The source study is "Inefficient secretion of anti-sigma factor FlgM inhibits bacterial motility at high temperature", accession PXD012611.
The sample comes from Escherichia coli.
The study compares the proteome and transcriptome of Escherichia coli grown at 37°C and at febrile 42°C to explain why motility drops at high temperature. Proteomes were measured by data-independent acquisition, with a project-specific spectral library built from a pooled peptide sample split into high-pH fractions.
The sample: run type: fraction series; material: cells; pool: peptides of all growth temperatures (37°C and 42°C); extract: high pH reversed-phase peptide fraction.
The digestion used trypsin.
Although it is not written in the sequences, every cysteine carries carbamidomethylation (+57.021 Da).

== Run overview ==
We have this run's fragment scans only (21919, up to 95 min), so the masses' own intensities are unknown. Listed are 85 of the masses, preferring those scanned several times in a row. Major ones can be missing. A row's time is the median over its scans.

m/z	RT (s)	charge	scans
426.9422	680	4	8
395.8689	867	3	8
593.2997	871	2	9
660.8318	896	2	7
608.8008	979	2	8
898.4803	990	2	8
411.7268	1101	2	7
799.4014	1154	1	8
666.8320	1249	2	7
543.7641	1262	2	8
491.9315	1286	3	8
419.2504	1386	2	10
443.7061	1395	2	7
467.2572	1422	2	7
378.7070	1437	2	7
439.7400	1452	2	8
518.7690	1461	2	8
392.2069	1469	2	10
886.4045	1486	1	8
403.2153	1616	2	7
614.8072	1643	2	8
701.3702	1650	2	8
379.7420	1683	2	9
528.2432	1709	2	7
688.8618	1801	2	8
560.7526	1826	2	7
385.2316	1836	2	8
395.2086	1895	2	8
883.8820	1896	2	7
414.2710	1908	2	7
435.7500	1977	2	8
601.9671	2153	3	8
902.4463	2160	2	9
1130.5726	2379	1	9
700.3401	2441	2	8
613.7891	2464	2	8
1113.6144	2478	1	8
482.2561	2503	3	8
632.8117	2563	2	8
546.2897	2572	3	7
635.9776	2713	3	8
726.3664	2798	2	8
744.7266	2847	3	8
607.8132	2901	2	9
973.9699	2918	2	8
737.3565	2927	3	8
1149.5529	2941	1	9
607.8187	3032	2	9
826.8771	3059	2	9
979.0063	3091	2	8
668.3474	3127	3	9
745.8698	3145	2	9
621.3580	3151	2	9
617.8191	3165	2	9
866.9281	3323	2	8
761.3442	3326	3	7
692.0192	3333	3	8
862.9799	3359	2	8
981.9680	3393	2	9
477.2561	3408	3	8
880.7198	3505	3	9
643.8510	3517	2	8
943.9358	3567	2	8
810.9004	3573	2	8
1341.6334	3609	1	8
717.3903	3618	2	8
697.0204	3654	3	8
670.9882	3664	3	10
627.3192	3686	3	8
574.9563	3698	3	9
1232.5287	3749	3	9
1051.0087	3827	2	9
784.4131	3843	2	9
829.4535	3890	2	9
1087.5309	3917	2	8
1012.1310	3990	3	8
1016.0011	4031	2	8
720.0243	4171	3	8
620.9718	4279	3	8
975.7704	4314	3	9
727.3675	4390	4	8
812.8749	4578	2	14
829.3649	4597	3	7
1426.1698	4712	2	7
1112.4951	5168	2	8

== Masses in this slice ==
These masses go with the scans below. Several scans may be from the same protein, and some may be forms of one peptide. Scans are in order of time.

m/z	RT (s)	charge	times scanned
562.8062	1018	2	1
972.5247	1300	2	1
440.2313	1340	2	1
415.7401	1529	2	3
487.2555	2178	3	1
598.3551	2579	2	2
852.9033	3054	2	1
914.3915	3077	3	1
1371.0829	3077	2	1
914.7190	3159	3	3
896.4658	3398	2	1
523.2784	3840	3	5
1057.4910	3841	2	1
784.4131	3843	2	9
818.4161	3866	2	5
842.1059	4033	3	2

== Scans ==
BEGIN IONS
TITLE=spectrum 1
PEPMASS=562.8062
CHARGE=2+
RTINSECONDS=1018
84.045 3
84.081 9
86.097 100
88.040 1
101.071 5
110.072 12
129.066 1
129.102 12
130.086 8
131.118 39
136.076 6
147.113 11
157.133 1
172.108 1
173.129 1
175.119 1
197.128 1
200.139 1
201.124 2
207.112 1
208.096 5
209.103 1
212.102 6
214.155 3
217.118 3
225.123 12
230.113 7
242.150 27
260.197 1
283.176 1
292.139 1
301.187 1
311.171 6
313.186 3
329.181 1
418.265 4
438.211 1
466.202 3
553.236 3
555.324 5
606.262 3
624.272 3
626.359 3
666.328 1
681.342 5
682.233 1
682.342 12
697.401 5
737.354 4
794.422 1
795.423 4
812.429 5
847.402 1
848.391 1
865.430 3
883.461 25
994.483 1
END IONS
Peak annotations:
* 86.10 = imm(L/I)
* 242.15 = b(2)
* 883.46 = y(9)
* 110.07 = imm(H)
* 225.12 = b(2)-NH3
* 129.10 = y(1)-H2O
* 147.11 = y(1)
* 84.08 = imm(K-NH3)
* 130.09 = y(1)-NH3
* 555.32 = y(5)
* 812.43 = y(8)
* 697.40 = y(7)
* 101.07 = imm(Q)
* 418.27 = y(4)
* 84.05 = imm(Q-NH3)
* 214.16 = a(2)
* 626.36 = y(6)
* 313.19 = b(3)
* 209.10 = int AH
* 794.42 = y(8)-H2O
* 260.20 = y(2)
* 847.40 = b(9)-H2O
* 848.39 = b(9)-NH3
* 88.04 = imm(D)
Possible peptides: {"LQADAAHSALK": 0.99}
From: Uncharacterized protein YiaF (yiaF, P0ADK2)

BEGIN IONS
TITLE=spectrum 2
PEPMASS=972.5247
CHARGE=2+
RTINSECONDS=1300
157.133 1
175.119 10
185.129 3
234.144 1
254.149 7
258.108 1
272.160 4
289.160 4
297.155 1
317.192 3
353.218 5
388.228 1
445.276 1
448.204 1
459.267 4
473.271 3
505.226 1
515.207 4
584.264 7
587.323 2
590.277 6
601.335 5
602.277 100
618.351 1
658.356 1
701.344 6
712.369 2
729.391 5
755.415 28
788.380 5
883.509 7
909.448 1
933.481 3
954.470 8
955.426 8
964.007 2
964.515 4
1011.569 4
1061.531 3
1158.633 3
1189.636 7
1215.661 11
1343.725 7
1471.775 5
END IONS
Peak annotations:
* 755.42 = y(7)
* 1215.66 = y(11)
* 175.12 = y(1)
* 883.51 = y(8)
* 1343.73 = y(12)
* 1189.64 = b(11)
* 1471.78 = y(13)
* 729.39 = b(7)
* 601.34 = b(6)
* 289.16 = y(2)
* 459.27 = y(4)
* 1011.57 = y(9)
* 964.52 = parent-NH3²⁺ M+1
* 1061.53 = b(10)
* 473.27 = b(5)
* 1158.63 = y(10)
* 933.48 = b(9)
* 587.32 = y(5)
* 964.01 = parent-NH3²⁺
* 712.37 = b(7)-NH3
* 388.23 = y(3)
* 445.28 = a(5)
* 658.36 = y(6)
* 297.16 = int PAQ
Possible peptides: {"KGSSLQQGFQKPAQAVNR": 0.99}
From: Translation initiation factor IF-2 (infB, P0A706)

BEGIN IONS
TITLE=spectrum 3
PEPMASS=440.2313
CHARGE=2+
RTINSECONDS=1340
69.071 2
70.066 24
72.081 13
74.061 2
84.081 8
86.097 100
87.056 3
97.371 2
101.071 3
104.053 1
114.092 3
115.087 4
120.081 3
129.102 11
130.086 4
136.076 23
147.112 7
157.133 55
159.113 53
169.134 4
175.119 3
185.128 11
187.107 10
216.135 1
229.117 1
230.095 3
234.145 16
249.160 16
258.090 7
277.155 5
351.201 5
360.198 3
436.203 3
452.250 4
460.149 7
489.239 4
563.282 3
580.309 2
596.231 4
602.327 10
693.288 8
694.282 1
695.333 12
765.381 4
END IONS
Peak annotations:
* 86.10 = imm(L/I)
* 157.13 = a(2)
* 695.33 = y(6)
* 129.10 = y(1)-H2O
* 185.13 = b(2)
* 84.08 = imm(K-NH3)
* 147.11 = y(1)
* 351.20 = y(3)
* 277.16 = y(2)-NH3
* 452.25 = y(4)
* 130.09 = y(1)-NH3
* 101.07 = imm(Q)
* 120.08 = imm(F)
* 563.28 = y(5)-NH3
* 74.06 = imm(T)
* 580.31 = y(5)
* 229.12 = int LD
Possible peptides: {"ALDQTGFK": 0.99}
From: tRNA N6-adenosine threonylcarbamoyltransferase (tsaD, P05852)

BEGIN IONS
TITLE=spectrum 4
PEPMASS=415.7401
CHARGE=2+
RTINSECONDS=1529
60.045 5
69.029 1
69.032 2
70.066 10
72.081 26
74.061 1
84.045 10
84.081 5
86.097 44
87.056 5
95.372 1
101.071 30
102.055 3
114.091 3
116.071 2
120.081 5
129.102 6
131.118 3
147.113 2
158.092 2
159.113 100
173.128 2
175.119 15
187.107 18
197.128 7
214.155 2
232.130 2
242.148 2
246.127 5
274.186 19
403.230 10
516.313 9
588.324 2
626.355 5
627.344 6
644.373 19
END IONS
Peak annotations:
* 159.11 = a(2)
* 86.10 = imm(L/I)
* 101.07 = imm(Q)
* 72.08 = imm(V)
* 644.37 = y(5)
* 274.19 = y(2)
* 187.11 = b(2)
* 175.12 = y(1)
* 84.05 = imm(E-H2O)
* 403.23 = y(3)
* 516.31 = y(4)
* 627.34 = y(5)-NH3
* 60.05 = a(1)
* 626.36 = y(5)-H2O
* 102.06 = imm(E)
* 158.09 = y(1)-NH3
* 214.16 = int QI-CO
* 242.15 = int QI
Possible peptides: {"SVQIEVR": 0.99}
From: Translation initiation factor IF-2 (infB, P0A706)

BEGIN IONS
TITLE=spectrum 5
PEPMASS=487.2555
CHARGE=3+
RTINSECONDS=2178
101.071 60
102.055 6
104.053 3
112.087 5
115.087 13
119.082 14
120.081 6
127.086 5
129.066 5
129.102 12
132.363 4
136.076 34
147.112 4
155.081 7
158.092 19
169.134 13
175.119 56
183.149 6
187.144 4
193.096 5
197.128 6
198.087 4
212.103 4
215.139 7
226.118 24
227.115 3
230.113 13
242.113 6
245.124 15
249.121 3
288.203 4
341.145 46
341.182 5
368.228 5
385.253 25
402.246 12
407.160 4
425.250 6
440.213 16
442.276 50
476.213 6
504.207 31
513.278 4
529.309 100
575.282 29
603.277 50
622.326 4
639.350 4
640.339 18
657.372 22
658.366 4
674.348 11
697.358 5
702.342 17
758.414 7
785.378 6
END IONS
Peak annotations:
* 529.31 = y(5)
* 101.07 = imm(Q)
* 175.12 = y(1)
* 442.28 = y(4)
* 603.28 = b(5)
* 341.15 = int PQD
* 136.08 = imm(Y)
* 504.21 = int PQDY
* 575.28 = a(5)
* 385.25 = y(3)
* 226.12 = int PQ
* 657.37 = y(6)
* 158.09 = y(1)-NH3
* 640.34 = y(6)-NH3
* 702.34 = b(6)
* 440.21 = b(4)
* 169.13 = a(2)
* 230.11 = int TQ
* 674.35 = a(6)
* 758.41 = y(7)
* 155.08 = int GP
* 425.25 = y(4)-NH3
* 197.13 = b(2)
* 242.11 = int SGP
* 785.38 = b(7)-H2O
* 112.09 = imm(R-NH3)
* 127.09 = int GP-CO
* 368.23 = y(3)-NH3
* 212.10 = int TQ-H2O
* 288.20 = y(2)
Possible peptides: {"VPQDYVTQSGPLR": 0.99}
From: Uncharacterized protein YiaF (yiaF, P0ADK2)

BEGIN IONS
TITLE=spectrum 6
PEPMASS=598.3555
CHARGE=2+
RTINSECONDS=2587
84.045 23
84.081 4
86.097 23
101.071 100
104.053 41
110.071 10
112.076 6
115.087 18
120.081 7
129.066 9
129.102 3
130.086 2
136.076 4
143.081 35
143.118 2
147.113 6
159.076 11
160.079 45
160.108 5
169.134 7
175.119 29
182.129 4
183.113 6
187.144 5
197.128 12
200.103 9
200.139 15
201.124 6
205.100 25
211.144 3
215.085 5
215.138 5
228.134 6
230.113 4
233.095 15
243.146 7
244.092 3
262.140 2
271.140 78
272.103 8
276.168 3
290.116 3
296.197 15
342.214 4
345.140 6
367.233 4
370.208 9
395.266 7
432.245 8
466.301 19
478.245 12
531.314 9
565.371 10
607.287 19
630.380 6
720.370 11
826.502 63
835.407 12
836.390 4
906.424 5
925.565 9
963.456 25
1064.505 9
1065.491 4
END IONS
Peak annotations:
* 101.07 = imm(Q)
* 271.14 = b(3)
* 826.50 = y(8)
* 143.08 = b(2)
* 84.05 = imm(Q-NH3)
* 466.30 = int PVVVA
* 115.09 = a(2)
* 296.20 = int VPV
* 565.37 = int PVVVAV
* 370.21 = b(4)
* 925.57 = y(9)
* 531.31 = y(5)
* 432.25 = y(4)
* 243.15 = a(3)
* 395.27 = int VPVV
* 630.38 = y(6)
* 147.11 = y(1)
* 84.08 = imm(K-NH3)
* 342.21 = a(4)
* 129.10 = y(1)-H2O
* 262.14 = y(2)
* 130.09 = y(1)-NH3
Possible peptides: {"AAQVPVVVAVN(+0.98)K": 0.98}
From: Translation initiation factor IF-2 (infB, P0A706)

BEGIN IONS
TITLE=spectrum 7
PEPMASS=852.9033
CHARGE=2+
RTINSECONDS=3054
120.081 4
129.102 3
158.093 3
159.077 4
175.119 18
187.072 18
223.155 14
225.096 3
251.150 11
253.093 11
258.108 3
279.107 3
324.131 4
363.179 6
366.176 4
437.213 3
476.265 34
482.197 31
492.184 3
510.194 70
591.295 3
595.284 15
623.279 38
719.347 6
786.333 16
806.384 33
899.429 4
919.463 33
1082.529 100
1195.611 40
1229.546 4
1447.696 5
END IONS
Peak annotations:
* 1082.53 = y(9)
* 510.19 = b(5)
* 1195.61 = y(10)
* 623.28 = b(6)
* 476.27 = y(4)
* 806.38 = y(7)
* 919.46 = y(8)
* 482.20 = a(5)
* 175.12 = y(1)
* 187.07 = b(2)
* 786.33 = b(7)
* 595.28 = a(6)
* 223.16 = int HI-CO
* 251.15 = int HI
* 253.09 = int DH
* 363.18 = y(3)
* 719.35 = y(6)
* 1447.70 = y(12)
* 366.18 = int DHI
* 159.08 = a(2)
* 899.43 = b(8)
* 324.13 = int ADH
* 1229.55 = b(11)
* 158.09 = y(1)-NH3
* 492.18 = b(5)-H2O
* 258.11 = b(3)
* 437.21 = int ADHI
* 591.30 = y(5)
* 225.10 = int DH-CO
Possible peptides: {"DAADHIYLSQDLGMR": 0.99}
From: Alpha-D-glucose 1-phosphate phosphatase YihX (yihX, P0A8Y3)

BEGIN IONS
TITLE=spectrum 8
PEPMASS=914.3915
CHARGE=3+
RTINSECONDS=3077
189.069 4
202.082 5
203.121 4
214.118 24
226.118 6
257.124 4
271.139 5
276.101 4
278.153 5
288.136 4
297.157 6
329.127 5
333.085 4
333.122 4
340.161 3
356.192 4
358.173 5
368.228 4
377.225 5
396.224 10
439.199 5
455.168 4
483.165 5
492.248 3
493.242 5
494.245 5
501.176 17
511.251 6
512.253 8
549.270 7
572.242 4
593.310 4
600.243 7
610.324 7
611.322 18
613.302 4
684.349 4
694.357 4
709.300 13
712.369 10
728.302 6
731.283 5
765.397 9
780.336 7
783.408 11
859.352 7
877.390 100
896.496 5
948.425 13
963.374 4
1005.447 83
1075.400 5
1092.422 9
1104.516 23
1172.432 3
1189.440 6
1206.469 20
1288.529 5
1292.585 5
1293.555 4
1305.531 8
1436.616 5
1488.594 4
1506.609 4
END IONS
Peak annotations:
* 877.39 = y(8)
* 1005.45 = y(10)
* 214.12 = b(2)
* 1104.52 = y(11)
* 1206.47 = b(11)
* 501.18 = int PACGD
* 948.43 = y(9)
* 709.30 = y(6)
* 1092.42 = b(10)
* 1305.53 = b(12)
* 780.34 = y(7)
* 600.24 = int PACGDV
* 549.27 = y(5)
* 226.12 = int GAP
* 297.16 = int GAPA
* 1189.44 = b(11)-NH3
* 439.20 = y(8)²⁺
* 358.17 = b(4)
* 1075.40 = b(10)-NH3
* 377.23 = y(3)
* 271.14 = b(3)
* 329.13 = int PAC
* 278.15 = y(2)
* 1292.59 = y(13)
* 202.08 = int GSG
* 333.09 = int CGD
* 963.37 = b(9)
* 1506.61 = b(15)
* 189.07 = int GM
* 288.14 = int GMV
* 1488.59 = b(15)-H2O
* 333.12 = int GSGM
* 276.10 = int SGM
* 492.25 = y(4)
* 340.16 = b(4)-H2O
Possible peptides: {"NVGSFDNNDENVGSGMVGAPACGDVMK": 0.99}
From: Iron-sulfur cluster assembly scaffold protein IscU (iscU, P0ACD6)

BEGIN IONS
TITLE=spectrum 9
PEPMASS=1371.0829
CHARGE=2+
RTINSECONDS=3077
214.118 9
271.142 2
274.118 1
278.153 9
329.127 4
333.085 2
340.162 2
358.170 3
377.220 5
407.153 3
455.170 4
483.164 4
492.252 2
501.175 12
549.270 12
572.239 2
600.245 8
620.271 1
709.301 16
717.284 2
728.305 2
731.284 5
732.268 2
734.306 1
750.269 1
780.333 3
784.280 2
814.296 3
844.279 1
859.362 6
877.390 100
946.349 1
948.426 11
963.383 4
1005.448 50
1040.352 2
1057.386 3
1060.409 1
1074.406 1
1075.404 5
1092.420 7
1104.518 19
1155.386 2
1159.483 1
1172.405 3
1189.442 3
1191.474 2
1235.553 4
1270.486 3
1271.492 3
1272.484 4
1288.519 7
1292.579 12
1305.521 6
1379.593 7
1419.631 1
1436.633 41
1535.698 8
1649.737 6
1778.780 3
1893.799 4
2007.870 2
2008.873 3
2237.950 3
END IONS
The same neutral mass as scan 8, in a different charge state and at about the same time. Recurring here: scan 8's y(5), y(6), y(7), y(8), y(9), y(10), y(11) and y(13).
Peak annotations:
* 877.39 = y(8)
* 1005.45 = y(10)
* 1436.63 = y(15)
* 1104.52 = y(11)
* 709.30 = y(6)
* 501.18 = int PACGD
* 549.27 = y(5)
* 1292.58 = y(13)
* 948.43 = y(9)
* 214.12 = b(2)
* 278.15 = y(2)
* 1535.70 = y(16)
* 600.25 = int PACGDV
* 1288.52 = b(12)-NH3
* 1092.42 = b(10)
* 1379.59 = y(14)
* 1305.52 = b(12)
* 1649.74 = y(17)
* 377.22 = y(3)
* 1075.40 = b(10)-NH3
* 329.13 = int PAC
* 1235.55 = y(12)
* 963.38 = b(9)
* 1893.80 = y(19)
* 780.33 = y(7)
* 1778.78 = y(18)
* 358.17 = b(4)
* 1189.44 = b(11)-NH3
* 407.15 = int GSFD
* 2008.87 = y(20) M+1
* 271.14 = b(3)
* 492.25 = y(4)
* 717.28 = b(7)-NH3
* 340.16 = b(4)-H2O
* 2007.87 = y(20)
* 333.09 = int CGD
* 620.27 = b(6)
* 946.35 = b(9)-NH3
* 734.31 = b(7)
* 1074.41 = b(10)-H2O
Possible peptides: {"NVGSFDNNDENVGSGMVGAPACGDVMK": 0.99}
From: Iron-sulfur cluster assembly scaffold protein IscU (iscU, P0ACD6)

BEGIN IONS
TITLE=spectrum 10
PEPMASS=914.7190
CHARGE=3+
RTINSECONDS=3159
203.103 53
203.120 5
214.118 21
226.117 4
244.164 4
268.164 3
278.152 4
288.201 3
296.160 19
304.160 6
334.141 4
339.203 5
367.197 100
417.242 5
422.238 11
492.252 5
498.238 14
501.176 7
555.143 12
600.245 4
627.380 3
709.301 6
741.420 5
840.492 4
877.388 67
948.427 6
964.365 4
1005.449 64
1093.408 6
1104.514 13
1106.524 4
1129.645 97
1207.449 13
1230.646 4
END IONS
Peak annotations:
* 877.39 = y(8)
* 1005.45 = y(10)
* 214.12 = b(2)
* 1207.45 = b(11)
* 1104.51 = y(11)
* 501.18 = int PACGD
* 1093.41 = b(10)
* 709.30 = y(6)
* 948.43 = y(9)
* 492.25 = y(4)
* 600.25 = int PACGDV
* 278.15 = y(2)
* 964.37 = b(9)
* 226.12 = int GAP
Possible peptides: {"NVGSFDN(+0.98)NDENVGSGMVGAPACGDVMK": 0.45, "NVGSFDNN(+0.98)DENVGSGMVGAPACGDVMK": 0.40, "other": 0.15}
From: Iron-sulfur cluster assembly scaffold protein IscU (iscU, P0ACD6), if the peptide is right

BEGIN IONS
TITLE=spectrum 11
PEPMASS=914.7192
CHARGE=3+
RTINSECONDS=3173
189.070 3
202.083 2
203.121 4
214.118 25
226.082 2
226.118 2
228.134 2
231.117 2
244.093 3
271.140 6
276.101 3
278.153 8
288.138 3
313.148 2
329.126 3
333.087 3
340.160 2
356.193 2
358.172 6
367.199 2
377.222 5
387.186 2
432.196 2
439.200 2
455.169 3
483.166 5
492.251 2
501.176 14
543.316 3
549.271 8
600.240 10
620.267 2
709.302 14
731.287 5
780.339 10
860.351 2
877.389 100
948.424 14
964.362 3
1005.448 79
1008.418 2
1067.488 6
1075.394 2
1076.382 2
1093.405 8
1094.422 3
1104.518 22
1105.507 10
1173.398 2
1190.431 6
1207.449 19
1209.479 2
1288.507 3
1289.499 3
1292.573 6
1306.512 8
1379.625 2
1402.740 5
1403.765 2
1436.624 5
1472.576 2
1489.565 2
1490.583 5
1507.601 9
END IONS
Compared with scan 8, the neutral mass is about 0.98 Da heavier. Recurring here: scan 8's y(6), y(7), y(8), y(8)²⁺, y(9), y(10), y(11) and y(13). Shifted by that mass: that scan's b(9) to 964.36, b(10) to 1093.41, b(11) to 1207.45, b(12) to 1306.51, b(15) to 1507.60.
Peak annotations:
* 877.39 = y(8)
* 1005.45 = y(10)
* 214.12 = b(2)
* 1104.52 = y(11)
* 1207.45 = b(11)
* 709.30 = y(6)
* 501.18 = int PACGD
* 948.42 = y(9)
* 600.24 = int PACGDV
* 780.34 = y(7)
* 1507.60 = b(15)
* 549.27 = y(5)
* 1306.51 = b(12)
* 1093.41 = b(10)
* 278.15 = y(2)
* 1292.57 = y(13)
* 358.17 = b(4)
* 271.14 = b(3)
* 1190.43 = b(11)-NH3
* 377.22 = y(3)
* 1436.62 = y(15)
* 203.12 = int MV-CO
* 244.09 = int EN
* 964.36 = b(9)
* 329.13 = int PAC
* 189.07 = int GM
* 1289.50 = b(12)-NH3
* 333.09 = int CGD
* 276.10 = int SGM
* 1288.51 = b(12)-H2O
* 288.14 = int GMV
* 202.08 = int GSG
* 492.25 = y(4)
* 1076.38 = b(10)-NH3
* 226.12 = int GAP
* 439.20 = y(8)²⁺
* 620.27 = b(6)
* 228.13 = int VGA
* 340.16 = b(4)-H2O
* 226.08 = int EN-H2O
* 1379.63 = y(14)
* 1075.39 = b(10)-H2O
* 231.12 = int MV
Possible peptides: {"NVGSFDN(+0.98)NDENVGSGMVGAPACGDVMK": 0.50, "NVGSFDNN(+0.98)DENVGSGMVGAPACGDVMK": 0.45}
From: Iron-sulfur cluster assembly scaffold protein IscU (iscU, P0ACD6)

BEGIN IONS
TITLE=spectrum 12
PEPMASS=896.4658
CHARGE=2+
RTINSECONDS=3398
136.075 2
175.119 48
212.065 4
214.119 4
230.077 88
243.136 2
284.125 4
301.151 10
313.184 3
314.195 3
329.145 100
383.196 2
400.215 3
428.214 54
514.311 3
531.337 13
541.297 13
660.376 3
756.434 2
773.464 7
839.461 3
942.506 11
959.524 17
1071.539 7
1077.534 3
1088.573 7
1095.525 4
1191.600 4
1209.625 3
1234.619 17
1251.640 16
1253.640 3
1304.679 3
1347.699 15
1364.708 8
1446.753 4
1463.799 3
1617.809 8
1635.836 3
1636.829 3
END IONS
Peak annotations:
* 329.15 = b(3)
* 230.08 = b(2)
* 428.21 = b(4)
* 175.12 = y(1)
* 959.52 = y(8)
* 1234.62 = y(10)-NH3
* 1251.64 = y(10)
* 1347.70 = y(11)-NH3
* 541.30 = b(5)
* 531.34 = y(4)
* 942.51 = y(8)-NH3
* 301.15 = a(3)
* 1617.81 = b(14)
* 1364.71 = y(11)
* 1088.57 = y(9)
* 773.46 = y(6)
* 1071.54 = y(9)-NH3
* 214.12 = int NV
* 1446.75 = y(12)-NH3
* 212.07 = b(2)-H2O
* 400.22 = a(4)
* 660.38 = y(5)
* 314.20 = y(2)-NH3
* 313.18 = int NVV
* 1463.80 = y(12)
* 514.31 = y(4)-NH3
* 136.08 = imm(Y)
* 756.43 = y(6)-NH3
Possible peptides: {"DNVVIYEGELESLRR": 0.99}
From: Translation initiation factor IF-2 (infB, P0A706)

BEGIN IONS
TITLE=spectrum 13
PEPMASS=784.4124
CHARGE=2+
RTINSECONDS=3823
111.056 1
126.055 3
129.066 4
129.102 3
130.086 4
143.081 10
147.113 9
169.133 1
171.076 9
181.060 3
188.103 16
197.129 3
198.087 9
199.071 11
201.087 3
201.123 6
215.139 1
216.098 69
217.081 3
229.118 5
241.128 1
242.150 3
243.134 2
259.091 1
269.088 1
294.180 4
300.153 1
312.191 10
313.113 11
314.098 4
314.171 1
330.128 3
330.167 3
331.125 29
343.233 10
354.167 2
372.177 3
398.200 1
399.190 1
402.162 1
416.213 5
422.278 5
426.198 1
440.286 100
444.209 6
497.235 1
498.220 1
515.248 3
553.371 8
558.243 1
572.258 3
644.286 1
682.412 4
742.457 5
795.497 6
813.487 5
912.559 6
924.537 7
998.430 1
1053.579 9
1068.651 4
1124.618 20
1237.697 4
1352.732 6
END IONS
Peak annotations:
* 440.29 = y(4)
* 216.10 = b(2)
* 331.13 = b(3)
* 1124.62 = y(10)
* 188.10 = a(2)
* 313.11 = b(3)-H2O
* 199.07 = b(2)-NH3
* 343.23 = y(3)
* 1053.58 = y(9)
* 147.11 = y(1)
* 198.09 = b(2)-H2O
* 553.37 = y(5)
* 924.54 = y(8)
* 795.50 = y(7)
* 444.21 = b(4)
* 1352.73 = y(12)
* 201.12 = int DI-CO
* 422.28 = y(4)-H2O
* 416.21 = a(4)
* 229.12 = int DI
* 130.09 = y(1)-NH3
* 294.18 = int PPV
* 682.41 = y(6)
* 1237.70 = y(11)
* 314.10 = b(3)-NH3
* 330.13 = int AEE
* 217.08 = int TD
* 201.09 = int AE
* 330.17 = int TDI
* 129.10 = y(1)-H2O
* 197.13 = int PV
* 515.25 = b(5)
* 372.18 = int EEL
* 243.13 = int EL
* 354.17 = int EEL-H2O
* 998.43 = b(9)-NH3
* 169.13 = int PV-CO
* 300.15 = int DIA
* 314.17 = int IAE
* 259.09 = int EE
* 426.20 = b(4)-H2O
* 497.24 = b(5)-H2O
* 498.22 = b(5)-NH3
* 644.29 = b(6)
* 215.14 = int EL-CO
Possible peptides: {"NTDIAEELELPPVK": 0.99}
From: Iron-sulfur cluster assembly scaffold protein IscU (iscU, P0ACD6)

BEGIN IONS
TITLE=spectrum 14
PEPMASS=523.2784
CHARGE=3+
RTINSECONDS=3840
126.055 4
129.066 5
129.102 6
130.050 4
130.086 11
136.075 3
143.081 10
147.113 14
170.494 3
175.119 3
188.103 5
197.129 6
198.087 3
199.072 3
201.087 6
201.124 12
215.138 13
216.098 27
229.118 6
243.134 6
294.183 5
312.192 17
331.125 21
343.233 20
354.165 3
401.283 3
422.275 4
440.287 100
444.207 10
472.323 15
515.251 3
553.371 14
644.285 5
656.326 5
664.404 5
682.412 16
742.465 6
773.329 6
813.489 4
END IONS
Same neutral mass as scan 13, at another charge and at about the same time. The peaks in common include that scan's b(3), b(4), b(6), y(1), y(3), y(4), y(5) and y(6).
Peak annotations:
* 440.29 = y(4)
* 216.10 = b(2)
* 331.13 = b(3)
* 343.23 = y(3)
* 682.41 = y(6)
* 553.37 = y(5)
* 147.11 = y(1)
* 215.14 = int EL-CO
* 201.12 = int DI-CO
* 130.09 = y(1)-NH3
* 444.21 = b(4)
* 773.33 = b(7)
* 229.12 = int DI
* 197.13 = int PV
* 129.10 = y(1)-H2O
* 243.13 = int EL
* 201.09 = int AE
* 188.10 = a(2)
* 664.40 = y(6)-H2O
* 294.18 = int PPV
* 644.29 = b(6)
* 422.28 = y(4)-H2O
* 199.07 = b(2)-NH3
* 198.09 = b(2)-H2O
Possible peptides: {"NTDIAEELELPPVK": 0.99}
From: Iron-sulfur cluster assembly scaffold protein IscU (iscU, P0ACD6)

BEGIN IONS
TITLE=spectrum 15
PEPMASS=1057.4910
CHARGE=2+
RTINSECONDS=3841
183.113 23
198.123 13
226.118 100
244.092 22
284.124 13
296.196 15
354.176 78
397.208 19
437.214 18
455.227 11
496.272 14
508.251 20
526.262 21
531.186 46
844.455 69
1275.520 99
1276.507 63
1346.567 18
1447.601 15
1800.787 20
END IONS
Peak annotations:
* 1275.52 = y(10)
* 354.18 = int PQQ
* 531.19 = y(4)
* 183.11 = b(2)-H2O
* 526.26 = int PQQTA
* 1800.79 = y(15)
* 1346.57 = y(11)
* 1447.60 = y(12)
* 296.20 = b(3)-H2O
* 455.23 = int PQQT
Possible peptides: {"VTLPQQTAPELEEFHEDM": 0.90}
From: Sensor protein KdpD (kdpD, P21865)

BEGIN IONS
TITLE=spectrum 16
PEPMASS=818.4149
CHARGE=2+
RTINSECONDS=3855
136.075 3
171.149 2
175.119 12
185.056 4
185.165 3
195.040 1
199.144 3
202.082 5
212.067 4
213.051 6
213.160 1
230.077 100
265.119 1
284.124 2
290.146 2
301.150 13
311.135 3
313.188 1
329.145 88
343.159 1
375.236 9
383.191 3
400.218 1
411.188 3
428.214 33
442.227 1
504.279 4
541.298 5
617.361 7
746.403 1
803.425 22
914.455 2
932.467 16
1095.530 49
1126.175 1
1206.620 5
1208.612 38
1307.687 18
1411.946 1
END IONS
Compared with scan 12, the neutral mass is about 156.10 Da lighter. Shared peaks include scan 12's b(2), b(3), b(4), b(5) and y(1). Shifted by that mass: scan 12's y(4) to 375.24 (y(3) here), y(5) to 504.28 (y(4) here), y(6) to 617.36 (y(5) here), y(8) to 803.43 (y(7) here), y(9) to 932.47 (y(8) here).
Peak annotations:
* 230.08 = b(2)
* 329.15 = b(3)
* 1095.53 = y(9)
* 1208.61 = y(10)
* 428.21 = b(4)
* 803.43 = y(7)
* 1307.69 = y(11)
* 932.47 = y(8)
* 301.15 = a(3)
* 175.12 = y(1)
* 375.24 = y(3)
* 617.36 = y(5)
* 213.05 = b(2)-NH3
* 541.30 = b(5)
* 202.08 = a(2)
* 212.07 = b(2)-H2O
* 504.28 = y(4)
* 411.19 = b(4)-NH3
* 199.14 = int VV
* 185.17 = int VI-CO
* 311.14 = b(3)-H2O
* 136.08 = imm(Y)
* 914.46 = y(8)-H2O
* 171.15 = int VV-CO
* 746.40 = y(6)
* 213.16 = int VI
* 400.22 = a(4)
* 313.19 = int NVV
Possible peptides: {"DNVVIYEGELESLR": 0.99}
From: Translation initiation factor IF-2 (infB, P0A706)

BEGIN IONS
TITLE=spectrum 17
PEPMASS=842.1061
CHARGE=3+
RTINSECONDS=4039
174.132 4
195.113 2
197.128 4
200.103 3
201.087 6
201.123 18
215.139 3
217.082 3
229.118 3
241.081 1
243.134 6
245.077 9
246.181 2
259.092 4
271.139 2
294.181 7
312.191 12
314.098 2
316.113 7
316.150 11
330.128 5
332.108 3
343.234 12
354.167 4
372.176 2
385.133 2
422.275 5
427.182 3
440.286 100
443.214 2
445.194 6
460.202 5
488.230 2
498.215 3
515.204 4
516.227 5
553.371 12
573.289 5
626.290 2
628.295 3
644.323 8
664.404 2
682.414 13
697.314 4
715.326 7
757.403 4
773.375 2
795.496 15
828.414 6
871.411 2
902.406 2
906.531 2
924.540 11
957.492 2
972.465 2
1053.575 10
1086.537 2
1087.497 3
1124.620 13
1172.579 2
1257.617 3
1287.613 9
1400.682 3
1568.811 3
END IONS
Peak annotations:
* 440.29 = y(4)
* 201.12 = b(2)
* 795.50 = y(7)
* 1124.62 = y(10)
* 682.41 = y(6)
* 343.23 = y(3)
* 553.37 = y(5)
* 316.15 = b(3)
* 924.54 = y(8)
* 1053.58 = y(9)
* 245.08 = int DE
* 1287.61 = b(12)
* 316.11 = int DEA
* 294.18 = int PPV
* 715.33 = b(7)
* 201.09 = int EA
* 445.19 = b(4)
* 828.41 = b(8)
* 243.13 = int EL
* 422.28 = y(4)-H2O
* 330.13 = int AEE
* 516.23 = b(5)
* 460.20 = int KN(+0.98)TD
* 697.31 = b(7)-H2O
* 259.09 = int EE
* 354.17 = int EEL-H2O
* 197.13 = int PV
* 332.11 = int N(+0.98)TD
* 215.14 = int EL-CO
* 1400.68 = b(13)
* 1568.81 = y(14)
* 200.10 = int AQ
* 217.08 = int N(+0.98)T
* 229.12 = int LD
* 498.22 = b(5)-H2O
* 427.18 = b(4)-H2O
* 372.18 = int EEL
* 664.40 = y(6)-H2O
* 271.14 = int AQA
* 246.18 = y(2)
* 443.21 = int IAEE
* 906.53 = y(8)-H2O
* 195.11 = int PP
* 1172.58 = b(11)
* 314.10 = int N(+0.98)TD-H2O
* 241.08 = int EE-H2O
Possible peptides: {"SLDEAQAIKN(+0.98)TDIAEELELPPVK": 0.40, "other": 0.60}
From: Iron-sulfur cluster assembly scaffold protein IscU (iscU, P0ACD6), if the peptide is right

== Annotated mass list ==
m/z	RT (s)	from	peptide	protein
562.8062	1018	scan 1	LQADAAHSALK	yiaF
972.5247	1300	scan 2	KGSSLQQGFQKPAQAVNR	infB
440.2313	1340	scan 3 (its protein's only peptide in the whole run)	ALDQTGFK	tsaD (rests on one peptide)
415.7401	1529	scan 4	SVQIEVR	infB
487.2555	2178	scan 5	VPQDYVTQSGPLR	yiaF
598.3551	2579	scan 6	AAQVPVVVAVN(+0.98)K	infB
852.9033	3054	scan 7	DAADHIYLSQDLGMR	yihX
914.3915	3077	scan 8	NVGSFDNNDENVGSGMVGAPACGDVMK	iscU
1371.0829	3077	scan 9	NVGSFDNNDENVGSGMVGAPACGDVMK	iscU
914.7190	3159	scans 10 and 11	NVGSFDN(+0.98)NDENVGSGMVGAPACGDVMK (site uncertain)	iscU
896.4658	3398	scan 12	DNVVIYEGELESLRR	infB
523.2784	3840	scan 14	NTDIAEELELPPVK	iscU
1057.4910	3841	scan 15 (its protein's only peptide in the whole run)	VTLPQQTAPELEEFHEDM	kdpD (rests on one peptide)
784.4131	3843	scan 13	NTDIAEELELPPVK	iscU
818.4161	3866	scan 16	DNVVIYEGELESLR	infB
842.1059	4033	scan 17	SLDEAQAIKN(+0.98)TDIAEELELPPVK (only a guess)	iscU, if the peptide is right

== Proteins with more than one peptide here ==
- Scans 1 and 5: 2 peptides of Uncharacterized protein YiaF (yiaF, P0ADK2). These scans cover residues 100-112 and 130-140 of its 236 residues.
- Scans 2, 4, 6, 12 and 16: 5 peptides of Translation initiation factor IF-2 (infB, P0A706). These scans cover residues 80-86, 291-308, 488-499 and 833-847 of its 890 residues.
- Scans 8, 9, 11, 13 and 14: 2 peptides of Iron-sulfur cluster assembly scaffold protein IscU (iscU, P0ACD6). These scans cover residues 16-42 and 90-103 of its 128 residues. Scans 10 and 17 may belong here too.